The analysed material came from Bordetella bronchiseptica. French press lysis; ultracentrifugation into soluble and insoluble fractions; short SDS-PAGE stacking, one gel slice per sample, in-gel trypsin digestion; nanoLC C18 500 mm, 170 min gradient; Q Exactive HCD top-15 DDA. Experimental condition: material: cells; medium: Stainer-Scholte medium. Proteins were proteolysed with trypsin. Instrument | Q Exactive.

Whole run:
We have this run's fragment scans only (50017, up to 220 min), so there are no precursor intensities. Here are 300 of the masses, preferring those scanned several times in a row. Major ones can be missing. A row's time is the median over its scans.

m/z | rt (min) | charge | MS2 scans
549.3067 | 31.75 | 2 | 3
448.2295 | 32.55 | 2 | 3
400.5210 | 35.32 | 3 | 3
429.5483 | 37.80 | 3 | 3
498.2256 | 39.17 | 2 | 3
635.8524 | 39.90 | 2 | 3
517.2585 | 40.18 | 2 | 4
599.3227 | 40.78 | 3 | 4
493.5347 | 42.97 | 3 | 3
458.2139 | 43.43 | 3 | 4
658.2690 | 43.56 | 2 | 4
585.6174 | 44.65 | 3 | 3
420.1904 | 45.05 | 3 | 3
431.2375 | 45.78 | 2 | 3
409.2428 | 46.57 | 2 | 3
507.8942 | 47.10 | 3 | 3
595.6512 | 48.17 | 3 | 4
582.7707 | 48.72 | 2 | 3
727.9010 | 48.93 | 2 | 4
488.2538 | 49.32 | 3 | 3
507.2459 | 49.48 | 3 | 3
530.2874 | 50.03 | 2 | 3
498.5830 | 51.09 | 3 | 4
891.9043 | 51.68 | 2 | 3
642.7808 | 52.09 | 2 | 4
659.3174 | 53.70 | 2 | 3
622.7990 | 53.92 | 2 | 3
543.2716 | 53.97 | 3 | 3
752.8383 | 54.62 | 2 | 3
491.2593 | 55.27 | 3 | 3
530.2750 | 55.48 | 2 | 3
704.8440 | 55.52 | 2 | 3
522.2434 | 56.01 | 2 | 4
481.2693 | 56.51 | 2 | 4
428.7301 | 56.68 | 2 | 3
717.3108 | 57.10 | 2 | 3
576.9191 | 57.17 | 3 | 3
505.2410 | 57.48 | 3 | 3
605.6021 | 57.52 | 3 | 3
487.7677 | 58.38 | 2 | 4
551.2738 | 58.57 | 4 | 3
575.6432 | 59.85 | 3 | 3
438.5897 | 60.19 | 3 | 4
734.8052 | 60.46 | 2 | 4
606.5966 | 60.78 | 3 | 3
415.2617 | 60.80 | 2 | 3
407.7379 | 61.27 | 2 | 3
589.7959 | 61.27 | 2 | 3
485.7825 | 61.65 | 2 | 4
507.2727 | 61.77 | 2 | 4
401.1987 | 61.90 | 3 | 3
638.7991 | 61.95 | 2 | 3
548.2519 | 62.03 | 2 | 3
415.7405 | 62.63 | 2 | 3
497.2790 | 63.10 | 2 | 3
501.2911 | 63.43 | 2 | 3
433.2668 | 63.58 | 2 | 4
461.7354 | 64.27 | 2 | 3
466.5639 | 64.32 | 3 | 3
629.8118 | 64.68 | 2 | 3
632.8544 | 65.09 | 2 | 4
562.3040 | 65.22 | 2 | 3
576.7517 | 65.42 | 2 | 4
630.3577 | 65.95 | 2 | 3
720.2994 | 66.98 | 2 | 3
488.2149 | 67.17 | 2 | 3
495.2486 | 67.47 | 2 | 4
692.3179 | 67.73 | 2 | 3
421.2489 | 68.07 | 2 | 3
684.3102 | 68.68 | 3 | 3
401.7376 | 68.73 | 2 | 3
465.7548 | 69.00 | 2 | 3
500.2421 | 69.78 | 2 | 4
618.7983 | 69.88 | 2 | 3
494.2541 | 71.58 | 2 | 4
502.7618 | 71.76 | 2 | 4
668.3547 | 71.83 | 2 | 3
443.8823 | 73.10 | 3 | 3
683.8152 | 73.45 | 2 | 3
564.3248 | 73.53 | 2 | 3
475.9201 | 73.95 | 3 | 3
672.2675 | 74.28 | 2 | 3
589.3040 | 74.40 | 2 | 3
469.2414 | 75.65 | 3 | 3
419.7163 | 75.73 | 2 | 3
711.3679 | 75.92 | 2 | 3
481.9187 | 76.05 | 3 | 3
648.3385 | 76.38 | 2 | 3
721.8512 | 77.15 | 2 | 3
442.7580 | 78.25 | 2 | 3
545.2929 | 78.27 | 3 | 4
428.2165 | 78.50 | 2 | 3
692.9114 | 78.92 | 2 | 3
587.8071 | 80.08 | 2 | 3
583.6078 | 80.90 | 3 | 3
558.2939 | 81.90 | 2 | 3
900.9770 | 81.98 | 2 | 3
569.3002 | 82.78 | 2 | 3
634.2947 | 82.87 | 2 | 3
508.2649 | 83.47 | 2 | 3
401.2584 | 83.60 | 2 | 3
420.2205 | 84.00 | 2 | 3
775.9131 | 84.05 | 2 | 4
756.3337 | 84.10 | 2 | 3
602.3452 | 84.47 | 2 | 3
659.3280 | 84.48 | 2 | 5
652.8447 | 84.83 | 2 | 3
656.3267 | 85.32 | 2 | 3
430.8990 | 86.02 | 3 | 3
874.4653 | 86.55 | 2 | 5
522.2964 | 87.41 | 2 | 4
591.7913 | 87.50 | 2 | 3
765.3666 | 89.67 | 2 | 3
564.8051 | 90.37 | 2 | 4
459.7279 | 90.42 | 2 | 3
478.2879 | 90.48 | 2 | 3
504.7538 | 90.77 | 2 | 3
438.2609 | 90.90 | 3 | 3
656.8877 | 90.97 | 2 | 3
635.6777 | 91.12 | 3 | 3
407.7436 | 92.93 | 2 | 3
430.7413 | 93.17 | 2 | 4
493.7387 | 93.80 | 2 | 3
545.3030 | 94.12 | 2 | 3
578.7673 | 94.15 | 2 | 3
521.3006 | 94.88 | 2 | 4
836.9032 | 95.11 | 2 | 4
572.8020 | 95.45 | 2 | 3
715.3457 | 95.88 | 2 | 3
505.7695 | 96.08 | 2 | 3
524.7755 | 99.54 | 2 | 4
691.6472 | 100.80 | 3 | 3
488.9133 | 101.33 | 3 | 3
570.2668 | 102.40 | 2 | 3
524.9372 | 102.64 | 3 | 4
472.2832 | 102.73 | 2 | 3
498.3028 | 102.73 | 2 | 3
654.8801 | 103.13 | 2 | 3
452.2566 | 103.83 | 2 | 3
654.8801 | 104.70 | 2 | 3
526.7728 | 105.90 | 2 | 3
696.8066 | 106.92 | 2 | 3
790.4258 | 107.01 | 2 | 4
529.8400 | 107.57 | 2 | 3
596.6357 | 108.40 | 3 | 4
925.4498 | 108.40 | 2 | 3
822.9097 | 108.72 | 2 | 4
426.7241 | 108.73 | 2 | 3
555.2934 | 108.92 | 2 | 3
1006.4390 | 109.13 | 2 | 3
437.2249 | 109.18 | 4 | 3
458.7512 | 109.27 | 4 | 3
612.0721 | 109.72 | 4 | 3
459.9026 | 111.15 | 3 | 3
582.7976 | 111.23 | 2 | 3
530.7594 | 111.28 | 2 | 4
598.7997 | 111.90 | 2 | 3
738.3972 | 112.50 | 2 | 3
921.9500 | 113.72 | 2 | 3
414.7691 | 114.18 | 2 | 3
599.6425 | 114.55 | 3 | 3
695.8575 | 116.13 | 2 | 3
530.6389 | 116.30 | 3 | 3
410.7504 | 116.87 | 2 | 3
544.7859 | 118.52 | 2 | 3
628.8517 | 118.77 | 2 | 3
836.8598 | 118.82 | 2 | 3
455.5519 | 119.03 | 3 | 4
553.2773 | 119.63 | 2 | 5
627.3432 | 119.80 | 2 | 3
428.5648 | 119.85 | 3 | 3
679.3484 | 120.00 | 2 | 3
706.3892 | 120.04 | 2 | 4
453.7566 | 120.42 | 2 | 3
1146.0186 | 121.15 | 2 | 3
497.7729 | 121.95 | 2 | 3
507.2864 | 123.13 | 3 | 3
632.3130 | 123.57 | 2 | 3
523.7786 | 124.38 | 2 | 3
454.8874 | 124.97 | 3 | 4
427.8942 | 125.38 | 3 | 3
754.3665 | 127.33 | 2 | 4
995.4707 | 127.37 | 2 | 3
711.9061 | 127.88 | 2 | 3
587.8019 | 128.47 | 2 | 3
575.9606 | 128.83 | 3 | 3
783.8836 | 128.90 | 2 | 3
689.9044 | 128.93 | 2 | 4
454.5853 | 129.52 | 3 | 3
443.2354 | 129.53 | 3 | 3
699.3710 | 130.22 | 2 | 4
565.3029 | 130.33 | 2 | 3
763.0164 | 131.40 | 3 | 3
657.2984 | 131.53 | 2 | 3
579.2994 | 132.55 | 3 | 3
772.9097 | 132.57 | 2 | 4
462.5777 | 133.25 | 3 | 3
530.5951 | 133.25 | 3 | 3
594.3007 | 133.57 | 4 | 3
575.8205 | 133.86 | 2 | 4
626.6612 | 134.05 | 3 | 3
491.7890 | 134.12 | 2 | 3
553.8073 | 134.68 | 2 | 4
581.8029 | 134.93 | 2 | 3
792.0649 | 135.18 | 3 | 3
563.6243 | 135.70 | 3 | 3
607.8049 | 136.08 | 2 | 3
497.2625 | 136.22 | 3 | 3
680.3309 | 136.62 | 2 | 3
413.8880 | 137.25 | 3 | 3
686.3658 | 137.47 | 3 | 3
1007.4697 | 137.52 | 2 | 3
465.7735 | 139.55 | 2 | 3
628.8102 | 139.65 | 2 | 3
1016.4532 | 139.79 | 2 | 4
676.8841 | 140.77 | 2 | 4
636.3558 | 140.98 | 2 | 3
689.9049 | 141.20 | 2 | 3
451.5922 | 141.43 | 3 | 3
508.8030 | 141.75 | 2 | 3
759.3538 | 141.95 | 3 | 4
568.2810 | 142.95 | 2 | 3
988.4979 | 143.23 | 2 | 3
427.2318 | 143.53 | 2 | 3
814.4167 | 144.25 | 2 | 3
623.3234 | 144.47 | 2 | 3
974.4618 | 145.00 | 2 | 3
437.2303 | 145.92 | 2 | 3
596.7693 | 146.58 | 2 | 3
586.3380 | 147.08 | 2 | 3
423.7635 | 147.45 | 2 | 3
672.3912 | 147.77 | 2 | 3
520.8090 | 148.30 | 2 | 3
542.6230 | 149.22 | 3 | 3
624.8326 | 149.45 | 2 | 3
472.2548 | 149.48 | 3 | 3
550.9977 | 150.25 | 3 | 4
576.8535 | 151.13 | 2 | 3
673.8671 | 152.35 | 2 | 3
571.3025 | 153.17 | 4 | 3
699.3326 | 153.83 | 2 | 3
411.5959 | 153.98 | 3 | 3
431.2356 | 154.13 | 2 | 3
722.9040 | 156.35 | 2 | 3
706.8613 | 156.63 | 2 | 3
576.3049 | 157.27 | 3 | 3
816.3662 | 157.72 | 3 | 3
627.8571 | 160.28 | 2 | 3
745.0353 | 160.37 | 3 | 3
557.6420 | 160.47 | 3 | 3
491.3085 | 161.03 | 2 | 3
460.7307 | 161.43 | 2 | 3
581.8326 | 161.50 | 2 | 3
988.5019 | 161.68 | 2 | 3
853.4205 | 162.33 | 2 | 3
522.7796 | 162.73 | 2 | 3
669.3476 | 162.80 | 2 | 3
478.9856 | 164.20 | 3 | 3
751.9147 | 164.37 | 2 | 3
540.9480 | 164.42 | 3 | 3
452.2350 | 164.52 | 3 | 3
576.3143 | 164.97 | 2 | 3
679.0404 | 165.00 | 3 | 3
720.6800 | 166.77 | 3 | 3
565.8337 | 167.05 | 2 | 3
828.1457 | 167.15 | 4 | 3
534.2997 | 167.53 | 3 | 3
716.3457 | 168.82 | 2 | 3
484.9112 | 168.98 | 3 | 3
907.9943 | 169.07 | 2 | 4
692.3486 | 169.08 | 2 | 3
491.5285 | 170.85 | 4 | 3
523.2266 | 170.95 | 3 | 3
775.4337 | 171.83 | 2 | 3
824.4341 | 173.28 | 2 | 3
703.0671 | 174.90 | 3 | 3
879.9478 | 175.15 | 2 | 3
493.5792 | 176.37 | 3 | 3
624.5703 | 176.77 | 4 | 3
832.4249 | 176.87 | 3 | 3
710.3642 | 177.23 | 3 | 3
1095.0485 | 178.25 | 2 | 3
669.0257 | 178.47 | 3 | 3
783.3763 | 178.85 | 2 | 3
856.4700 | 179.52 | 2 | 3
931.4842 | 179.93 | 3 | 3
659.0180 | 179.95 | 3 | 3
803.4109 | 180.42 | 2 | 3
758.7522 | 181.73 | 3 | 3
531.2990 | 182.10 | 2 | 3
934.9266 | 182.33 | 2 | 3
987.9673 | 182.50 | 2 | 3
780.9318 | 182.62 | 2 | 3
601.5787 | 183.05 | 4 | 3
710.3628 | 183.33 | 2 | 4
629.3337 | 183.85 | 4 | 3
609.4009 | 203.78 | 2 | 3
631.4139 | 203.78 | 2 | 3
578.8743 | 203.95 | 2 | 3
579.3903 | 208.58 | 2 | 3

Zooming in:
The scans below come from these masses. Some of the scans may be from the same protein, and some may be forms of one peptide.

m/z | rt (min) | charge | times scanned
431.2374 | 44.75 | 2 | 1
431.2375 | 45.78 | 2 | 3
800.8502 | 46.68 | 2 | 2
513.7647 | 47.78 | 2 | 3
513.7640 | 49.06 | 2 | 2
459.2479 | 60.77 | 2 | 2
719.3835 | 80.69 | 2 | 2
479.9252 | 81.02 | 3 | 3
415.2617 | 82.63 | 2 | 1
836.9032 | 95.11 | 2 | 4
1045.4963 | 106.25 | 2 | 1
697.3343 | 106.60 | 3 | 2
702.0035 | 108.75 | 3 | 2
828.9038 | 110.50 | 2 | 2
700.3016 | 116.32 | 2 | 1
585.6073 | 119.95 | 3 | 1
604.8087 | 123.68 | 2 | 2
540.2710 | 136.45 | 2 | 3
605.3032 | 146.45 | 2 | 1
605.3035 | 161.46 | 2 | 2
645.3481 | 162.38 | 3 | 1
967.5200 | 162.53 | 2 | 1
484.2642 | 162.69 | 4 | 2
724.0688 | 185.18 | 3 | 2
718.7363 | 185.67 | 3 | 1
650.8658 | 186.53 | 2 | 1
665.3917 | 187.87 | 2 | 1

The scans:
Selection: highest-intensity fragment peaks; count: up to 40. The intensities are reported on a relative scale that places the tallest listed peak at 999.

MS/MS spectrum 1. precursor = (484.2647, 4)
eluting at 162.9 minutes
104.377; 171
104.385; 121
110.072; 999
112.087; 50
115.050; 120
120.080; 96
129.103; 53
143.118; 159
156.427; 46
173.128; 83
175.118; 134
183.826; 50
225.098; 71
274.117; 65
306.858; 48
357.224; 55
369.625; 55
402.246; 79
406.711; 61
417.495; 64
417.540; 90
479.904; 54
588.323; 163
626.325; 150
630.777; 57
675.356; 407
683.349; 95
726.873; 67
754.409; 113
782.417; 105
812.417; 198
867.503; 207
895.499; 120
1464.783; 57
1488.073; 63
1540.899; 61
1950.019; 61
Marked peaks: y1 at 175.118; y3 at 402.246; y4 at 588.323; y5 at 675.356; y6 at 812.417; y6²⁺ at 406.711; b2 at 115.050; internal HS at 225.098; internal SW at 274.117; internal SLR at 357.224; imm H at 110.072; imm R-NH3 at 112.087
Assignment: GGISLRPGDGVIHSWLNR
Match confidence: probable

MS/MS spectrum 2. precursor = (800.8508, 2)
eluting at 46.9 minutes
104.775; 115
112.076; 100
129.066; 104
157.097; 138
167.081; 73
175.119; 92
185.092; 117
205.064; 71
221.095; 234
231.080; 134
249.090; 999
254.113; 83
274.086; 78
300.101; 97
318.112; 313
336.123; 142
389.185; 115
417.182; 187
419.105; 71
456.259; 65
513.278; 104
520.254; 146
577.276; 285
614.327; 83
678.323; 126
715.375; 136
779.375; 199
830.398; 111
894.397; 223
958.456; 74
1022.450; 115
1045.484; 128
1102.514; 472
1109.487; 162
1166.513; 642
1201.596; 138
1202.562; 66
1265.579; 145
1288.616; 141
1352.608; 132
Marked peaks: y1 at 175.119; y4 at 520.254; y5 at 577.276; y6 at 678.323; y7 at 779.375; y8 at 894.397; y9 at 1022.450; y10 at 1109.487; y11 at 1166.513; y12 at 1265.579; y13 at 1352.608; b2 at 249.090; b3 at 336.123; y4-CH4SO at 456.259; y5-CH4SO at 513.278; y6-CH4SO at 614.327; y7-CH4SO at 715.375; y8-CH4SO at 830.398; y9-CH4SO at 958.456; y10-CH4SO at 1045.484; y11-CH4SO at 1102.514; y13-CH4SO at 1288.616; b2-CH4SO at 185.092; b2-H2O at 231.080; b3-H2O at 318.112; b4-H2O at 417.182; a2 at 221.095; internal VG at 157.097
Assignment: M[+15.9949]TSVGSQDTTGPM[+15.9949]TR
Match confidence: confident

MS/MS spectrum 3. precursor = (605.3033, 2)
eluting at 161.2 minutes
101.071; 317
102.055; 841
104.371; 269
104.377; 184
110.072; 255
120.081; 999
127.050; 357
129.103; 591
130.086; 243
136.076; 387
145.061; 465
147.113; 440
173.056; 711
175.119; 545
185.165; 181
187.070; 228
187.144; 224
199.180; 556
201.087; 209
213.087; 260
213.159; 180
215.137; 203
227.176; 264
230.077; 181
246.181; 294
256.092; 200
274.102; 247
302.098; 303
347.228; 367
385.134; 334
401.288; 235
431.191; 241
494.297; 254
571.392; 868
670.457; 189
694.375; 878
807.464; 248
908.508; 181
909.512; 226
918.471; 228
Marked peaks: y1 at 147.113; y2 at 246.181; y3 at 347.228; y4 at 494.297; y6 at 694.375; y7 at 807.464; y8 at 908.508; b2 at 173.056; b3 at 302.098; y1-H2O at 129.103; y1-NH3 at 130.086; b4-H2O at 385.134; a2 at 145.061; a3 at 274.102; internal GE at 187.070; internal TI-CO at 187.144; internal AE at 201.087; internal TI at 215.137; imm E at 102.055; imm F at 120.081
Assignment: N[+0.9840]GETIAEFTVK
Match confidence: confident

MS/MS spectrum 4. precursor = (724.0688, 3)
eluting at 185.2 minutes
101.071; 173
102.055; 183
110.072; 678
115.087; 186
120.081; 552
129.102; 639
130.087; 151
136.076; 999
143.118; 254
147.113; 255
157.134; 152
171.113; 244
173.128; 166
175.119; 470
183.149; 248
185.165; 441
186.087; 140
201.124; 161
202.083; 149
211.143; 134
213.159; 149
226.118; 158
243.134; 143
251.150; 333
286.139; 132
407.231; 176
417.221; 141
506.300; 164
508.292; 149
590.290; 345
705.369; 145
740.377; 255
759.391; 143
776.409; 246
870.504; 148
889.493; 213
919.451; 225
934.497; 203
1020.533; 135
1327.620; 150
Marked peaks: y1 at 147.113; y3 at 407.231; y4 at 506.300; y8 at 934.497; b2 at 251.150; b4 at 508.292; b13²⁺ at 776.409; y1-H2O at 129.102; y1-NH3 at 130.087; y8-CH4SO at 870.504; y17-NH3²⁺ at 1020.533; imm E at 102.055; imm H at 110.072; imm Y at 136.076
Assignment: LHKEPIIEYINSNIVM[+15.9949]LK
Match confidence: probable

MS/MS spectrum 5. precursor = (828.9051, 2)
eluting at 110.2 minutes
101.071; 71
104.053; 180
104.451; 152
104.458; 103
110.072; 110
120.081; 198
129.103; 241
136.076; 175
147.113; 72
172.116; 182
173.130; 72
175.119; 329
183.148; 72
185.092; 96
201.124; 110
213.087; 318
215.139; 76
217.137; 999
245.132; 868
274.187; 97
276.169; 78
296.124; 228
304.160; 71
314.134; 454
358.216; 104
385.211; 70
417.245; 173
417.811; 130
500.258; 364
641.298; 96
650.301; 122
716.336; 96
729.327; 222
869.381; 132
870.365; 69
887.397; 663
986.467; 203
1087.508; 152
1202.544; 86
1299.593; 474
Marked peaks: y1 at 175.119; y2 at 276.169; y4 at 500.258; y7 at 729.327; y9 at 887.397; y10 at 986.467; y11 at 1087.508; y12 at 1202.544; y13 at 1299.593; y13²⁺ at 650.301; b2 at 245.132; b3 at 358.216; y9-H2O at 869.381; y9-NH3 at 870.365; y13-H2O²⁺ at 641.298; a2 at 217.137; internal TV-CO at 173.130; internal PD-CO at 185.092; internal TV at 201.124; internal PD at 213.087; internal PDT-H2O at 296.124; internal PDT at 314.134; imm M at 104.053; imm H at 110.072
Assignment: MLLPDTVGTGGDSHTR
Match confidence: confident

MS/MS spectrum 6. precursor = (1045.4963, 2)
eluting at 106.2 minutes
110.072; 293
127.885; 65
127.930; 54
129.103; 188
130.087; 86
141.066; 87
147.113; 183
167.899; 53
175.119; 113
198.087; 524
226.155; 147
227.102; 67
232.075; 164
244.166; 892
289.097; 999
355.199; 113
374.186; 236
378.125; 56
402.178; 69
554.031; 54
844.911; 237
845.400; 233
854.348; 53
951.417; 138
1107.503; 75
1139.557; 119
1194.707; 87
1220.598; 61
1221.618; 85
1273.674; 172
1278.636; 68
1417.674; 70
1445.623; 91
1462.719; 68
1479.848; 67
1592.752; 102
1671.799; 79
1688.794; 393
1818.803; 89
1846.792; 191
Marked peaks: y1 at 147.113; y2 at 244.166; y8 at 951.417; y9 at 1107.503; y10 at 1220.598; y13 at 1462.719; y15 at 1688.794; y15²⁺ at 844.911; b2 at 232.075; b3 at 289.097; b4 at 402.178; b11 at 1139.557; b17 at 1846.792; y1-H2O at 129.103; y1-NH3 at 130.087; y2-H2O at 226.155; y3-H2O at 355.199; y15-NH3 at 1671.799; a4 at 374.186; internal PE at 227.102
Assignment: AC[+57.0215]GLPEGQGIRPGTYC[+57.0215]EPK
Match confidence: confident

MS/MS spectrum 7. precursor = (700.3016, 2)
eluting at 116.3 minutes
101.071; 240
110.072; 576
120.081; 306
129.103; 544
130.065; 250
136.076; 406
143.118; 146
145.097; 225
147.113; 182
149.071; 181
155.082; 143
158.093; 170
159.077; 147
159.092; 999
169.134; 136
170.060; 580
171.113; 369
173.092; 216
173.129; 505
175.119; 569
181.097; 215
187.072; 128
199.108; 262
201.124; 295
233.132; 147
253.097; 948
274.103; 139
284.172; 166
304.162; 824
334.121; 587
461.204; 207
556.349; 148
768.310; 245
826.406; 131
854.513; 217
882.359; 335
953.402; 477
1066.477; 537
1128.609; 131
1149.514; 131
Marked peaks: y1 at 175.119; y2 at 304.162; y6 at 768.310; y7 at 882.359; y8 at 953.402; y9 at 1066.477; b2 at 334.121; y1-NH3 at 158.093; y10-CH4SO at 1149.514; imm Y at 136.076; imm W at 159.092
Assignment: WM[+15.9949]IANGYEDER
Match confidence: confident

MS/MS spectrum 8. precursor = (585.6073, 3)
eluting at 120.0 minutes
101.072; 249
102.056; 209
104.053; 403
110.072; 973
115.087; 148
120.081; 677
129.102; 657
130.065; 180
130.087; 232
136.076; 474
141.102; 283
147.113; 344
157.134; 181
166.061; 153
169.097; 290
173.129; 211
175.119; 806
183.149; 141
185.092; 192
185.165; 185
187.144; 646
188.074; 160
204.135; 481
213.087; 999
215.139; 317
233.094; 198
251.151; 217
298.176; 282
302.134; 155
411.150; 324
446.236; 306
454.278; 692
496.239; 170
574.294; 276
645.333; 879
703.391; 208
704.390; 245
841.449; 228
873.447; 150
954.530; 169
Marked peaks: y1 at 147.113; y2 at 204.135; y1-H2O at 129.102; y1-NH3 at 130.087; y3-NH3 at 302.134; a2 at 233.094; imm E at 102.056; imm M at 104.053; imm Y at 136.076
Assignment: MEM[+15.9949]GDVVELRPYDGK
Match confidence: possible
Runners-up: M[+15.9949]EMGDVVELRPYDGK [unlikely]
Too few site-determining ions to place the modification firmly.

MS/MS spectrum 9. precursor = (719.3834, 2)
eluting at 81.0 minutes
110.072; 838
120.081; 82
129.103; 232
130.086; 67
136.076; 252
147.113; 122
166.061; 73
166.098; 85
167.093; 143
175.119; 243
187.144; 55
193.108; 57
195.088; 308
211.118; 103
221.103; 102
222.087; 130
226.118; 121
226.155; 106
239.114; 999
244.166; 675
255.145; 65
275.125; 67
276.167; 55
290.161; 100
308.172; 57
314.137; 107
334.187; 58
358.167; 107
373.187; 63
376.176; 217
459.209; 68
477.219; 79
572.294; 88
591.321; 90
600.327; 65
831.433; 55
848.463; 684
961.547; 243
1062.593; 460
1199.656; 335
Marked peaks: y1 at 175.119; y2 at 276.167; y7 at 848.463; y8 at 961.547; y9 at 1062.593; y10 at 1199.656; y10²⁺ at 600.327; b2 at 239.114; b3 at 376.176; b4 at 477.219; y7-NH3 at 831.433; y10-H2O²⁺ at 591.321; b2-H2O at 221.103; b4-H2O at 459.209; b5-H2O at 572.294; a2 at 211.118; internal PQ at 226.118; internal HH at 275.125; internal PQF at 373.187; imm H at 110.072; imm F at 120.081
Assignment: THHTLPQFISTR
Match confidence: confident

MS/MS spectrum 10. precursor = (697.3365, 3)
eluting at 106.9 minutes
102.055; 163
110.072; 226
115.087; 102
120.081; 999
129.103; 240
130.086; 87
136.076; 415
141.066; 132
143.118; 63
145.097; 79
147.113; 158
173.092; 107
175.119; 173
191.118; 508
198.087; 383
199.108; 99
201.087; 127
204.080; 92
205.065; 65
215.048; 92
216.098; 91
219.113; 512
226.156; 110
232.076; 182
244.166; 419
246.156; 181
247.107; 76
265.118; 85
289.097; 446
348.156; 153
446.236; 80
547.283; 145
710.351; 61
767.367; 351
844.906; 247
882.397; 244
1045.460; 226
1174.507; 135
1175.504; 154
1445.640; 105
Same neutral mass as scan 6, in a different charge state. The peaks in common include scan 6's b2, b3, y1, y2 and y15²⁺.
Marked peaks: y1 at 147.113; y2 at 244.166; y15²⁺ at 844.906; b2 at 232.076; b3 at 289.097; y1-H2O at 129.103; y1-NH3 at 130.086; y2-H2O at 226.156; a2 at 204.080; imm E at 102.055; imm Y at 136.076
Assignment: AC[+57.0215]GLPEGQGIRPGTYC[+57.0215]EPK
Match confidence: probable
Likely interfering peptide: FAEYDGYTAEAR, 2+, precursor 696.81. Ions: y1 at 175.119; b2 at 219.113; y2 at 246.156; b3 at 348.156; y4 at 446.236; y5 at 547.283; y6 at 710.351; y7 at 767.367; y8 at 882.397; y9 at 1045.460; y10 at 1174.507

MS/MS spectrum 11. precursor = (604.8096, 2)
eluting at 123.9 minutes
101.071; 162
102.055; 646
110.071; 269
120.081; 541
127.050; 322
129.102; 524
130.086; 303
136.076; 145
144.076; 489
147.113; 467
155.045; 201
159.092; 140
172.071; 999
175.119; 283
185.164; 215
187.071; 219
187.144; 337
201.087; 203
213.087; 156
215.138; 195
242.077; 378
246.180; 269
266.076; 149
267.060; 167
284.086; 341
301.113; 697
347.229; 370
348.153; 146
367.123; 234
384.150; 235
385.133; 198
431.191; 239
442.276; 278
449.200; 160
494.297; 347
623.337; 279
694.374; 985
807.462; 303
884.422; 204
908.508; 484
Compared with scan 3, this peptide measures about 0.99 Da lighter. The peaks in common include scan 3's y1, y2, y3, y4, y6, y7 and y8. Shifted by that mass: that scan's b2 to 172.071, b3 to 301.113.
Marked peaks: y1 at 147.113; y2 at 246.180; y3 at 347.229; y4 at 494.297; y5 at 623.337; y6 at 694.374; y7 at 807.462; y8 at 908.508; b2 at 172.071; b3 at 301.113; y1-H2O at 129.102; y1-NH3 at 130.086; b2-NH3 at 155.045; b3-NH3 at 284.086; b4-H2O at 384.150; b4-NH3 at 385.133; a2 at 144.076; internal GE at 187.071; internal TI-CO at 187.144; internal AE at 201.087; internal TI at 215.138; internal AEF at 348.153; internal AEFT at 449.200; imm E at 102.055; imm F at 120.081
Assignment: NGETIAEFTVK
Match confidence: confident

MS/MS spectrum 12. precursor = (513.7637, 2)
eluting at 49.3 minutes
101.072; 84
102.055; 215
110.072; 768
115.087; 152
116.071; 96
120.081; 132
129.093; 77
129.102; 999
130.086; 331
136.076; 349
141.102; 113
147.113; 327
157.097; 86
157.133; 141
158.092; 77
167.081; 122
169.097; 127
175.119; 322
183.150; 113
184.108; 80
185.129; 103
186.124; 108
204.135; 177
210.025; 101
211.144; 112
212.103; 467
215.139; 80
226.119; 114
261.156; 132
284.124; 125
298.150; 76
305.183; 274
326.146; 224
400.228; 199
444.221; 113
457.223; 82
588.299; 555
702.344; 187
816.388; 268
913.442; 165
Marked peaks: y1 at 147.113; y2 at 204.135; y3 at 305.183; y6 at 588.299; y7 at 702.344; y8 at 816.388; y9 at 913.442; y9²⁺ at 457.223; b2 at 211.144; y1-H2O at 129.102; y1-NH3 at 130.086; y2-H2O at 186.124; a2 at 183.150; internal PAD at 284.124; internal PNN at 326.146
Assignment: LPNNPADTGK
Match confidence: confident

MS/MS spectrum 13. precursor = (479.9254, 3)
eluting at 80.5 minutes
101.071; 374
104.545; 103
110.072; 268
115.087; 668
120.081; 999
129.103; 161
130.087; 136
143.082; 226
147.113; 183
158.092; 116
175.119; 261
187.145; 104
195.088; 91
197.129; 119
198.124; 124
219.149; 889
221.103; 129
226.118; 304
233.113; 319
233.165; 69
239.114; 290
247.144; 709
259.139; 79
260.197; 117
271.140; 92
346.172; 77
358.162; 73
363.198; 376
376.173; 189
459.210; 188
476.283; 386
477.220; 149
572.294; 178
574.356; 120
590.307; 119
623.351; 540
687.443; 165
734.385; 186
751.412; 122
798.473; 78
The same neutral mass as scan 9, at another charge and at about the same time. Recurring here: scan 9's b2, b3, b4 and y1.
Marked peaks: y1 at 175.119; y3 at 363.198; y4 at 476.283; y5 at 623.351; y6 at 751.412; b2 at 239.114; b3 at 376.173; b4 at 477.220; b5 at 590.307; y1-NH3 at 158.092; y2-NH3 at 259.139; y3-NH3 at 346.172; y6-NH3 at 734.385; b2-H2O at 221.103; b3-H2O at 358.162; b4-H2O at 459.210; b5-H2O at 572.294; internal PQ-CO at 198.124; internal PQ at 226.118; imm Q at 101.071; imm H at 110.072; imm F at 120.081
Assignment: THHTLPQFISTR
Match confidence: confident

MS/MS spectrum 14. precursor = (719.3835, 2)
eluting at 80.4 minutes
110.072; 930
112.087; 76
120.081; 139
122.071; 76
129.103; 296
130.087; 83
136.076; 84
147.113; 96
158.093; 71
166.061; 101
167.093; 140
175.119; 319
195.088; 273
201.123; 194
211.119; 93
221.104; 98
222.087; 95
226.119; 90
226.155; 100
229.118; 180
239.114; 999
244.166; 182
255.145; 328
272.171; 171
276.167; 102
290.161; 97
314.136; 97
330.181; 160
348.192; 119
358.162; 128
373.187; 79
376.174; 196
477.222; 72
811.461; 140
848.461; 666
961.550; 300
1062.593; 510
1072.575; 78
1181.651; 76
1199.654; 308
The same precursor as scan 9. Recurring here: that scan's b3, b4, y1, y2, y7, y8, y9 and y10.
Marked peaks: y1 at 175.119; y2 at 276.167; y7 at 848.461; y8 at 961.550; y9 at 1062.593; y10 at 1199.654; b2 at 239.114; b3 at 376.174; b4 at 477.222; y1-NH3 at 158.093; y10-H2O at 1181.651; b2-H2O at 221.104; b3-H2O at 358.162; a2 at 211.119; internal IS at 201.123; internal PQ at 226.119; internal FIS-H2O at 330.181; internal FIS at 348.192; internal PQF at 373.187; imm H at 110.072; imm R-NH3 at 112.087; imm F at 120.081
Assignment: THHTLPQFISTR
Match confidence: confident

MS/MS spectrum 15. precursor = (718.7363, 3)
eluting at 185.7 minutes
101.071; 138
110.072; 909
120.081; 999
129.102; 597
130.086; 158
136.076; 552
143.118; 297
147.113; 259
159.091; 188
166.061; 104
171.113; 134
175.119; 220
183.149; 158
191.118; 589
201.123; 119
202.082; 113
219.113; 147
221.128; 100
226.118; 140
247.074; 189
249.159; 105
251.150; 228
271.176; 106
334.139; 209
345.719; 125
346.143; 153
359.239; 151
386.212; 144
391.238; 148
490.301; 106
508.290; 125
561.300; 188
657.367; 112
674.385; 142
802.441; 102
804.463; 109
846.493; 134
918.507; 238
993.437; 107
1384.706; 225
Compared with scan 4, this peptide measures about 16.00 Da lighter. The peaks in common include scan 4's b2, b4 and y1. Shifted by that mass: that scan's y3 to 391.238, y4 to 490.301, y8 to 918.507.
Marked peaks: y1 at 147.113; y3 at 391.238; y4 at 490.301; y7 at 804.463; y8 at 918.507; b2 at 251.150; b4 at 508.290; y1-H2O at 129.102; y1-NH3 at 130.086; imm H at 110.072; imm Y at 136.076
Assignment: LHKEPIIEYINSNIVMLK
Match confidence: probable

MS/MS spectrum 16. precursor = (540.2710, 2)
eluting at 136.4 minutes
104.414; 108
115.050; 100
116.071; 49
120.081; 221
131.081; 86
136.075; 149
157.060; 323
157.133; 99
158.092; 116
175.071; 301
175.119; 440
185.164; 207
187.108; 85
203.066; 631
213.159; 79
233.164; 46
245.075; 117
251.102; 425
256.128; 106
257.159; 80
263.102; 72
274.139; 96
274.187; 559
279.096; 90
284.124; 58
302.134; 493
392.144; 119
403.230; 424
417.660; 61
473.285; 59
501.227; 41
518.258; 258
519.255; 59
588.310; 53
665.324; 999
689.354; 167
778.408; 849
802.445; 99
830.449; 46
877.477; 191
Marked peaks: y1 at 175.119; y2 at 274.187; y3 at 403.230; y4 at 518.258; y5 at 665.324; y6 at 778.408; y7 at 877.477; b2 at 203.066; b3 at 302.134; y1-NH3 at 158.092; y2-NH3 at 257.159; y4-NH3 at 501.227; b3-H2O at 284.124; a2 at 175.071; a3 at 274.139; internal VL-CO at 185.164; internal VL at 213.159; internal DE at 245.075; internal FD at 263.102; internal FDE at 392.144; imm F at 120.081
Assignment: SDVLFDEVR
Match confidence: confident

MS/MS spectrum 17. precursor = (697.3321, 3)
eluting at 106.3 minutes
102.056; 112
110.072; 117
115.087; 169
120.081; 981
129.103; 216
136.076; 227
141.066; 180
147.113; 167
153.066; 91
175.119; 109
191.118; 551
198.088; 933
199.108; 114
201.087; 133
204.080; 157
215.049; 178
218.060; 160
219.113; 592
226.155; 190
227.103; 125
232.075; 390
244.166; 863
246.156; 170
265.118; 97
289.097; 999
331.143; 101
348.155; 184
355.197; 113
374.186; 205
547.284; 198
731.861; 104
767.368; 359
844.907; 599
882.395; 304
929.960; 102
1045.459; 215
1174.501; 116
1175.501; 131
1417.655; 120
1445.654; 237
The same neutral mass as scan 6, at another charge and at about the same time. Recurring here: that scan's b2, b3, y1, y2 and y15²⁺.
Marked peaks: y1 at 147.113; y2 at 244.166; y13²⁺ at 731.861; y15²⁺ at 844.907; y17²⁺ at 929.960; b2 at 232.075; b3 at 289.097; y1-H2O at 129.103; y2-H2O at 226.155; y3-H2O at 355.197; a2 at 204.080; internal C[+57.0215]GL at 331.143; imm E at 102.056; imm Y at 136.076
Assignment: AC[+57.0215]GLPEGQGIRPGTYC[+57.0215]EPK
Match confidence: probable
Likely interfering peptide: FAEYDGYTAEAR, 2+, precursor 696.81. Ions: y1 at 175.119; b2 at 219.113; y2 at 246.156; b3 at 348.155; y5 at 547.284; y7 at 767.368; y8 at 882.395; y9 at 1045.459; y10 at 1174.501

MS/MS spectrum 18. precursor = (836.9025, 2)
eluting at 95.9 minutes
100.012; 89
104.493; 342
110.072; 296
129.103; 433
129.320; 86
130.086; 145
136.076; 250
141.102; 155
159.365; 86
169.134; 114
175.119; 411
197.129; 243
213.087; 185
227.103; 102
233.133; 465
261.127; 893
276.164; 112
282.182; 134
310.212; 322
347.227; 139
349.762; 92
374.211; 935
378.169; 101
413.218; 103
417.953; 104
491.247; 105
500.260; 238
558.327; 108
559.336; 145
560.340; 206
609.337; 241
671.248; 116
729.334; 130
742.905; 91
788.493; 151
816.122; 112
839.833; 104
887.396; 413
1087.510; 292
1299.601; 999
Compared with scan 5, the neutral mass is about 15.99 Da heavier. The peaks in common include that scan's y1, y2, y4, y7, y9, y11 and y13. Moved by the same mass: scan 5's b2 to 261.127, b3 to 374.211.
Marked peaks: y1 at 175.119; y2 at 276.164; y3 at 413.218; y4 at 500.260; y7 at 729.334; y9 at 887.396; y11 at 1087.510; y13 at 1299.601; b2 at 261.127; b3 at 374.211; b2-CH4SO at 197.129; b3-CH4SO at 310.212; a2 at 233.133; internal PD at 213.087; imm H at 110.072
Assignment: M[+15.9949]LLPDTVGTGGDSHTR
Match confidence: confident

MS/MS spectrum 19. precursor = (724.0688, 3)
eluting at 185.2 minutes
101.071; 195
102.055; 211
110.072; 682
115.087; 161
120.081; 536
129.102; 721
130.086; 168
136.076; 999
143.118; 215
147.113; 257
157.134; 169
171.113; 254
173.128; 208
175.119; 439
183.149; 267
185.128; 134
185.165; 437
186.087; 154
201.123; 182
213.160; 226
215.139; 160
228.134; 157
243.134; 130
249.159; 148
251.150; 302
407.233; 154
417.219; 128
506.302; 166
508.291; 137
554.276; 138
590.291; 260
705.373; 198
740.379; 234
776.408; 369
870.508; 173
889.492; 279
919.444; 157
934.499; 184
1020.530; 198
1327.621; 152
The same precursor as scan 4 and at about the same time. The peaks in common include scan 4's b2, b4, b13²⁺, y1, y3, y4 and y8.
Marked peaks: y1 at 147.113; y3 at 407.233; y4 at 506.302; y8 at 934.499; b2 at 251.150; b4 at 508.291; b13²⁺ at 776.408; y1-H2O at 129.102; y1-NH3 at 130.086; y8-CH4SO at 870.508; y17-NH3²⁺ at 1020.530; imm E at 102.055; imm H at 110.072; imm Y at 136.076
Assignment: LHKEPIIEYINSNIVM[+15.9949]LK
Match confidence: probable

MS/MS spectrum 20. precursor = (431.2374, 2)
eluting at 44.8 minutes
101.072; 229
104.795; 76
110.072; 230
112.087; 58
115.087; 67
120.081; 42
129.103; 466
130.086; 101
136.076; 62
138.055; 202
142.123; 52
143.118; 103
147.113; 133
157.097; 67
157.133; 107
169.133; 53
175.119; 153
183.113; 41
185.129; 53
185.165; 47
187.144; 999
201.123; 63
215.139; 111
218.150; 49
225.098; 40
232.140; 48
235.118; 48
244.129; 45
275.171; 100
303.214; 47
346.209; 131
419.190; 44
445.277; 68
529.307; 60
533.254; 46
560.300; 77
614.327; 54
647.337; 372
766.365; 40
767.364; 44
Marked peaks: y1 at 147.113; y2 at 218.150; y3 at 275.171; y4 at 346.209; y5 at 445.277; y6 at 560.300; y7 at 647.337; b2 at 215.139; y1-H2O at 129.103; y1-NH3 at 130.086; y2-NH3 at 201.123; a2 at 187.144
Assignment: TLSDVAGAK
Match confidence: confident

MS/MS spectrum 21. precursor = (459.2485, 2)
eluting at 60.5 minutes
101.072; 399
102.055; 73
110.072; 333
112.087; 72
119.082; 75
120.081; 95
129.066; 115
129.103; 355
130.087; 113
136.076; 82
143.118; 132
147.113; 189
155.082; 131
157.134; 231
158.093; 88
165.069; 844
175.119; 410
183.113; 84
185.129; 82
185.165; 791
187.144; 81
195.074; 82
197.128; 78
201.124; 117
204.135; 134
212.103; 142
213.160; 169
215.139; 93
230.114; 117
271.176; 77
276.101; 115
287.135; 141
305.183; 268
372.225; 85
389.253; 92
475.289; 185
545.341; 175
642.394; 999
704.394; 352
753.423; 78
Marked peaks: y1 at 175.119; y3 at 389.253; y5 at 545.341; y6 at 642.394; b2 at 276.101; y1-NH3 at 158.093; y2-NH3 at 271.176; y3-NH3 at 372.225; y7-NH3 at 753.423; b2-CH4SO at 212.103; imm Q at 101.072; imm R-NH3 at 112.087
Assignment: M[+15.9949]QPGVTLR
Match confidence: confident

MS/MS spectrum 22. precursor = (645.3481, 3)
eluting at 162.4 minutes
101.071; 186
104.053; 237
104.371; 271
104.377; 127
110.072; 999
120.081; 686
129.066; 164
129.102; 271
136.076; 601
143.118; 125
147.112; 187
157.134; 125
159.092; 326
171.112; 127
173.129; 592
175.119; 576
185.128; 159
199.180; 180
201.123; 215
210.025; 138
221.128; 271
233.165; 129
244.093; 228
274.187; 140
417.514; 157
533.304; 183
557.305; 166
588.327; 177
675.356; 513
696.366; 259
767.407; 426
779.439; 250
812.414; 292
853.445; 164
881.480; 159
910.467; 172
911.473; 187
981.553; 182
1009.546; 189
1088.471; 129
The same neutral mass as scan 1, in a different charge state. Shared peaks include scan 1's y1, y4, y5 and y6.
Marked peaks: y1 at 175.119; y4 at 588.327; y5 at 675.356; y6 at 812.414; b9 at 853.445; b10 at 910.467; b11 at 1009.546; imm H at 110.072; imm W at 159.092; b10 isotope at 911.473
Assignment: GGISLRPGDGVIHSWLNR
Match confidence: probable

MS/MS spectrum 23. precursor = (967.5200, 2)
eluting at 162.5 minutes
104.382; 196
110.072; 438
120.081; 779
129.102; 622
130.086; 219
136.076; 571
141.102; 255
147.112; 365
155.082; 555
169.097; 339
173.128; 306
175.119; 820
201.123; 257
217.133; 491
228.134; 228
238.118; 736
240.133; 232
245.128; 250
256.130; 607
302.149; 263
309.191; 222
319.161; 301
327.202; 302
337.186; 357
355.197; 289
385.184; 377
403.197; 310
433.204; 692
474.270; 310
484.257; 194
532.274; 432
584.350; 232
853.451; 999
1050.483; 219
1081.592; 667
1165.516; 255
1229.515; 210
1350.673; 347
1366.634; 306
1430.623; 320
Marked peaks: y1 at 175.119; y9 at 1081.592; b3 at 228.134; b6 at 584.350; b9 at 853.451; imm H at 110.072
Assignment: GGISLRPGDGVIHSWLNR
Match confidence: possible

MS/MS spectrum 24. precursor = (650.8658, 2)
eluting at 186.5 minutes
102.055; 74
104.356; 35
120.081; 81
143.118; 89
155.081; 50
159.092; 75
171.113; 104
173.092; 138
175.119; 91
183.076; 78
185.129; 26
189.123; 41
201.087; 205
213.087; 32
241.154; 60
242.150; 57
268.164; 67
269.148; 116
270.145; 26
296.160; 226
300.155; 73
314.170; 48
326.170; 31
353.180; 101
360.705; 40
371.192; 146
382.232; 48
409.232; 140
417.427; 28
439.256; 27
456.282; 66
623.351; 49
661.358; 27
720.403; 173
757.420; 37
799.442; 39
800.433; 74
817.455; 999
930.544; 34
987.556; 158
Marked peaks: y1 at 175.119; y5 at 623.351; y6 at 720.403; y6²⁺ at 360.705; y7 at 817.455; y7²⁺ at 409.232; y8 at 930.544; y9 at 987.556; b2 at 201.087; b3 at 314.170; b4 at 371.192; y7-H2O at 799.442; y7-NH3 at 800.433; b2-H2O at 183.076; b3-H2O at 296.160; b4-H2O at 353.180; a1 at 102.055; a2 at 173.092; internal LG-CO at 143.118; internal LG at 171.113; internal AL at 185.129; internal ALG at 242.150; internal GLP at 268.164; imm F at 120.081
Assignment: EALGLPPSTLFR
Match confidence: confident

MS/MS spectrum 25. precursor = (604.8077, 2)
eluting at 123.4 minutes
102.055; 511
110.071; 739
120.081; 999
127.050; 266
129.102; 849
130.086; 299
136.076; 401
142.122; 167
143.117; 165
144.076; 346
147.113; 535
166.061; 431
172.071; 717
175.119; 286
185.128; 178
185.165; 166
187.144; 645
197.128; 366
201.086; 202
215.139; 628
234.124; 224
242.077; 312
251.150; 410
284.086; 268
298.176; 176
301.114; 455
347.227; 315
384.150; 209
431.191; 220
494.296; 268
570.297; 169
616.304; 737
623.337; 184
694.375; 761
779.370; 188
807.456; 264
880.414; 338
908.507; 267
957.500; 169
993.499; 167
Same precursor as scan 11. Shared peaks include that scan's b3, y1, y3, y4, y5, y6, y7 and y8.
Marked peaks: y1 at 147.113; y3 at 347.227; y4 at 494.296; y5 at 623.337; y6 at 694.375; y7 at 807.456; y8 at 908.507; b2 at 172.071; b3 at 301.114; y1-H2O at 129.102; y1-NH3 at 130.086; b3-NH3 at 284.086; b4-H2O at 384.150; a2 at 144.076; imm E at 102.055; imm F at 120.081
Assignment: NGETIAEFTVK
Match confidence: probable

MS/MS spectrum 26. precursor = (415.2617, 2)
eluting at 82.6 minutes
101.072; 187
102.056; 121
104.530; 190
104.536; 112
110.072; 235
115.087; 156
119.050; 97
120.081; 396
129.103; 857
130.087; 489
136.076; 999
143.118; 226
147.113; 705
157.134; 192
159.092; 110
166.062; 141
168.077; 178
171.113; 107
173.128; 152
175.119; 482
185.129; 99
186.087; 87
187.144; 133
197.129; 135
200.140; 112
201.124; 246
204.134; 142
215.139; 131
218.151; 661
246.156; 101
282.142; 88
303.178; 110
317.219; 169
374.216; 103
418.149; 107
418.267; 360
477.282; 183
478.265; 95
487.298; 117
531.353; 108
Marked peaks: y1 at 147.113; y2 at 218.151; y3 at 317.219; y4 at 418.267; y5 at 531.353; b2 at 186.087; y1-H2O at 129.103; y1-NH3 at 130.087; y2-H2O at 200.140; y2-NH3 at 201.124; b2-H2O at 168.077; b3-NH3 at 282.142; a1 at 101.072
Assignment: QGLLTVAK
Match confidence: confident

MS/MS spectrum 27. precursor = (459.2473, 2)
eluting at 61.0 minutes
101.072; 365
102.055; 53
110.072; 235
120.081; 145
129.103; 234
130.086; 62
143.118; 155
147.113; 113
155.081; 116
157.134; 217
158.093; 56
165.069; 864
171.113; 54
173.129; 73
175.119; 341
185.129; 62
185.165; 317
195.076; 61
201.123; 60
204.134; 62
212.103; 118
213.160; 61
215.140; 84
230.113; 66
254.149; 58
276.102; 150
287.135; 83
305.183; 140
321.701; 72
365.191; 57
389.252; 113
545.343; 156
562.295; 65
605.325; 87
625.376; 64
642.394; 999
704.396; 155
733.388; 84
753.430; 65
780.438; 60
Same precursor as scan 21. Shared peaks include scan 21's b2, y1, y3, y5 and y6.
Marked peaks: y1 at 175.119; y3 at 389.252; y5 at 545.343; y6 at 642.394; y6²⁺ at 321.701; b2 at 276.102; y1-NH3 at 158.093; y7-NH3 at 753.430; b2-CH4SO at 212.103; internal PGV at 254.149; imm Q at 101.072
Assignment: M[+15.9949]QPGVTLR
Match confidence: confident

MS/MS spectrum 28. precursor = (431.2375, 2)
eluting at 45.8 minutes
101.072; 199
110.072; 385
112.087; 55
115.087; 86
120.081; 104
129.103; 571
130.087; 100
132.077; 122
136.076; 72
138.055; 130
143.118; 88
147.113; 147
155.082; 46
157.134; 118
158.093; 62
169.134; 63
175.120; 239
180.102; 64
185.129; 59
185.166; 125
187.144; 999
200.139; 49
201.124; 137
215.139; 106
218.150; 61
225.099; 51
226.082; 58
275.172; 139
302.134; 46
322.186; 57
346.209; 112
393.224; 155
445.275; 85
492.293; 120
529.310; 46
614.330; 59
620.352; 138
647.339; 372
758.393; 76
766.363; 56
Same precursor as scan 20. Shared peaks include scan 20's b2, y1, y2, y3, y4, y5 and y7.
Marked peaks: y1 at 147.113; y2 at 218.150; y3 at 275.172; y4 at 346.209; y5 at 445.275; y7 at 647.339; b2 at 215.139; y1-H2O at 129.103; y1-NH3 at 130.087; y2-H2O at 200.139; y2-NH3 at 201.124; a2 at 187.144; internal SDV at 302.134
Assignment: TLSDVAGAK
Match confidence: confident

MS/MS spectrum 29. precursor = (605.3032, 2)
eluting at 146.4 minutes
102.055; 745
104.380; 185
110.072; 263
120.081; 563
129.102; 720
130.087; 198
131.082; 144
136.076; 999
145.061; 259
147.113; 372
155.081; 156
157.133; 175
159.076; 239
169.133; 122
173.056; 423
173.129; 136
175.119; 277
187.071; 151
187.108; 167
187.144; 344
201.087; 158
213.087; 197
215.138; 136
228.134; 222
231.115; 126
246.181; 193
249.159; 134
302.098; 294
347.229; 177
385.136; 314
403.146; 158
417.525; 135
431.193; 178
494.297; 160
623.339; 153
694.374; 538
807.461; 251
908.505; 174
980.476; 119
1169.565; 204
Same precursor as scan 3, but 15 min earlier. The peaks in common include scan 3's b3, y1, y2, y3, y4, y6, y7 and y8.
Marked peaks: y1 at 147.113; y2 at 246.181; y3 at 347.229; y4 at 494.297; y5 at 623.339; y6 at 694.374; y7 at 807.461; y8 at 908.505; b2 at 173.056; b3 at 302.098; b4 at 403.146; y1-H2O at 129.102; y1-NH3 at 130.087; b4-H2O at 385.136; a2 at 145.061; imm E at 102.055; imm F at 120.081
Assignment: N[+0.9840]GETIAEFTVK
Match confidence: confident

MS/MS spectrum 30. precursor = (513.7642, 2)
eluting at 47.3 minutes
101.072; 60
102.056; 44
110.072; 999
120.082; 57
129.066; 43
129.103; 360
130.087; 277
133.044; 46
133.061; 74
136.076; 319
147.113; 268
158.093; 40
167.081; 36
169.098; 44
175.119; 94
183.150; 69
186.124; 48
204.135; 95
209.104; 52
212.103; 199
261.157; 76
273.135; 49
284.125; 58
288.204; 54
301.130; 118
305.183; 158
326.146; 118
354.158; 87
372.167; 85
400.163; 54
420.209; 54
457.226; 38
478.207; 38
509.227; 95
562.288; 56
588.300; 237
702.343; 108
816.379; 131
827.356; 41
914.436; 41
The same precursor as scan 12, but 2 min earlier. Shared peaks include scan 12's y1, y2, y3, y6, y7, y8 and y9²⁺.
Marked peaks: y1 at 147.113; y2 at 204.135; y3 at 305.183; y4 at 420.209; y6 at 588.300; y7 at 702.343; y8 at 816.379; y9²⁺ at 457.226; y1-H2O at 129.103; y1-NH3 at 130.087; y2-H2O at 186.124; a2 at 183.150; internal PAD at 284.125; internal PNN at 326.146
Assignment: LPNNPADTGK
Match confidence: confident

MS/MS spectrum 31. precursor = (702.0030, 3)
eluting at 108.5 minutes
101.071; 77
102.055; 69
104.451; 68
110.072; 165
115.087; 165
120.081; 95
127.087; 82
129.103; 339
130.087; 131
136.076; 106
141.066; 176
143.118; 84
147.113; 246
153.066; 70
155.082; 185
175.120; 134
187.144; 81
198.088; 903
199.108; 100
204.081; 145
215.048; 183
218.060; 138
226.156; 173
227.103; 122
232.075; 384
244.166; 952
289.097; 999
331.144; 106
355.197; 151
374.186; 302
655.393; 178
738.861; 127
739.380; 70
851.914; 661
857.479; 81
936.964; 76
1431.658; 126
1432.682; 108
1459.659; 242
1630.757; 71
Marked peaks: y1 at 147.113; y2 at 244.166; y13²⁺ at 738.861; y15²⁺ at 851.914; y17²⁺ at 936.964; b2 at 232.075; b3 at 289.097; y1-H2O at 129.103; y1-NH3 at 130.087; y2-H2O at 226.156; y3-H2O at 355.197; a2 at 204.081; internal PG-CO at 127.087; internal PG at 155.082; internal PE-CO at 199.108; internal C[+57.0215]G at 218.060; internal PE at 227.103; internal C[+57.0215]GL at 331.144; imm Q at 101.071; imm E at 102.055; imm Y at 136.076
Assignment: AC[+57.0215]GLPEGQGIRPGTYC[+71.0371]EPK
Match confidence: unlikely

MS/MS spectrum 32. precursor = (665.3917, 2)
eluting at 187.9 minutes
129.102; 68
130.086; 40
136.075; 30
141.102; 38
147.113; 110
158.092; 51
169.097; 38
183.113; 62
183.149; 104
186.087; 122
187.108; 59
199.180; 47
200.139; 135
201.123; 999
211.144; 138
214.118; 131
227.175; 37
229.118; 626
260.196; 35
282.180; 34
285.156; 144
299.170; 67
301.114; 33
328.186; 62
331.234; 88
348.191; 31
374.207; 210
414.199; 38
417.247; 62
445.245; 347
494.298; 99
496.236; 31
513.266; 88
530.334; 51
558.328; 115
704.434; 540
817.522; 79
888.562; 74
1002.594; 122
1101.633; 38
Marked peaks: y1 at 147.113; y2 at 260.196; y3 at 331.234; y4 at 494.298; y6 at 704.434; y7 at 817.522; y8 at 888.562; y9 at 1002.594; b2 at 229.118; b3 at 328.186; b5 at 513.266; y1-H2O at 129.102; y1-NH3 at 130.086; b5-NH3 at 496.236; a2 at 201.123; internal NA-CO at 158.092; internal IP-CO at 183.149; internal NA at 186.087; internal IP at 211.144; internal VN at 214.118; internal AIP at 282.180; internal VNA at 285.156; internal NAI at 299.170; internal LYA at 348.191; internal PLY at 374.207; internal PLYA at 445.245; internal PLYAI at 558.328; imm Y at 136.075
Assignment: DLVNAIPLYAIK
Match confidence: confident

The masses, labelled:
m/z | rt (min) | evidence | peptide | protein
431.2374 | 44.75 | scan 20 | TLSDVAGAK | acnB
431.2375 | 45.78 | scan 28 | TLSDVAGAK | acnB
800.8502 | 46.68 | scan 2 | M[+15.9949]TSVGSQDTTGPM[+15.9949]TR | acnB
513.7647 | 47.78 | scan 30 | LPNNPADTGK | acnB
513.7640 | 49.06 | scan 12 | LPNNPADTGK | acnB
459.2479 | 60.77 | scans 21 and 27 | M[+15.9949]QPGVTLR | acnB
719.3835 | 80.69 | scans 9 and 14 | THHTLPQFISTR | acnB
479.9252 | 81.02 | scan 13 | THHTLPQFISTR | acnB
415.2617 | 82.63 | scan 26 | QGLLTVAK | acnB
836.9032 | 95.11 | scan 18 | M[+15.9949]LLPDTVGTGGDSHTR | acnB
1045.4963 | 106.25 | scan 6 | AC[+57.0215]GLPEGQGIRPGTYC[+57.0215]EPK | acnB
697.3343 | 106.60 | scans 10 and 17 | AC[+57.0215]GLPEGQGIRPGTYC[+57.0215]EPK | acnB
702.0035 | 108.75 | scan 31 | AC[+57.0215]GLPEGQGIRPGTYC[+71.0371]EPK (only a guess) | acnB, if the peptide is right
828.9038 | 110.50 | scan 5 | MLLPDTVGTGGDSHTR | acnB
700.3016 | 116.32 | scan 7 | WM[+15.9949]IANGYEDER | acnB
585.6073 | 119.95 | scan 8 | MEM[+15.9949]GDVVELRPYDGK (only a guess) | acnB, if the peptide is right
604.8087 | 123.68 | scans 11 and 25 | NGETIAEFTVK | acnB
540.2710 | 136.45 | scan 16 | SDVLFDEVR | acnB
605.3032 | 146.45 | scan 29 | N[+0.9840]GETIAEFTVK | acnB
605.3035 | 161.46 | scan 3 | N[+0.9840]GETIAEFTVK | acnB
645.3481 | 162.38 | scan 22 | GGISLRPGDGVIHSWLNR | acnB
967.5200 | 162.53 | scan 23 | GGISLRPGDGVIHSWLNR (uncertain) | acnB, if the peptide is right
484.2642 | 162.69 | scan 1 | GGISLRPGDGVIHSWLNR | acnB
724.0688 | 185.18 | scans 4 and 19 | LHKEPIIEYINSNIVM[+15.9949]LK | acnB
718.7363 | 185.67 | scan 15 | LHKEPIIEYINSNIVMLK | acnB
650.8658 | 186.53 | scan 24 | EALGLPPSTLFR | acnB
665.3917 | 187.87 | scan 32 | DLVNAIPLYAIK | acnB

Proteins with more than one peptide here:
- Scans 1, 2, 3, 4, 5, 6, 7, 9, 10, 11, 12, 13, 14, 15, 16, 17, 18, 19, 20, 21, 22, 24, 25, 26, 27, 28, 29, 30 and 32: 15 peptides of Aconitate hydratase B (acnB, A0A0H3LKS2). These scans cover residues 321-340, 359-380, 392-425, 459-504, 543-570, 614-642 and 696-704 of its 863 residues. Scans 8, 23 and 31 may belong here too.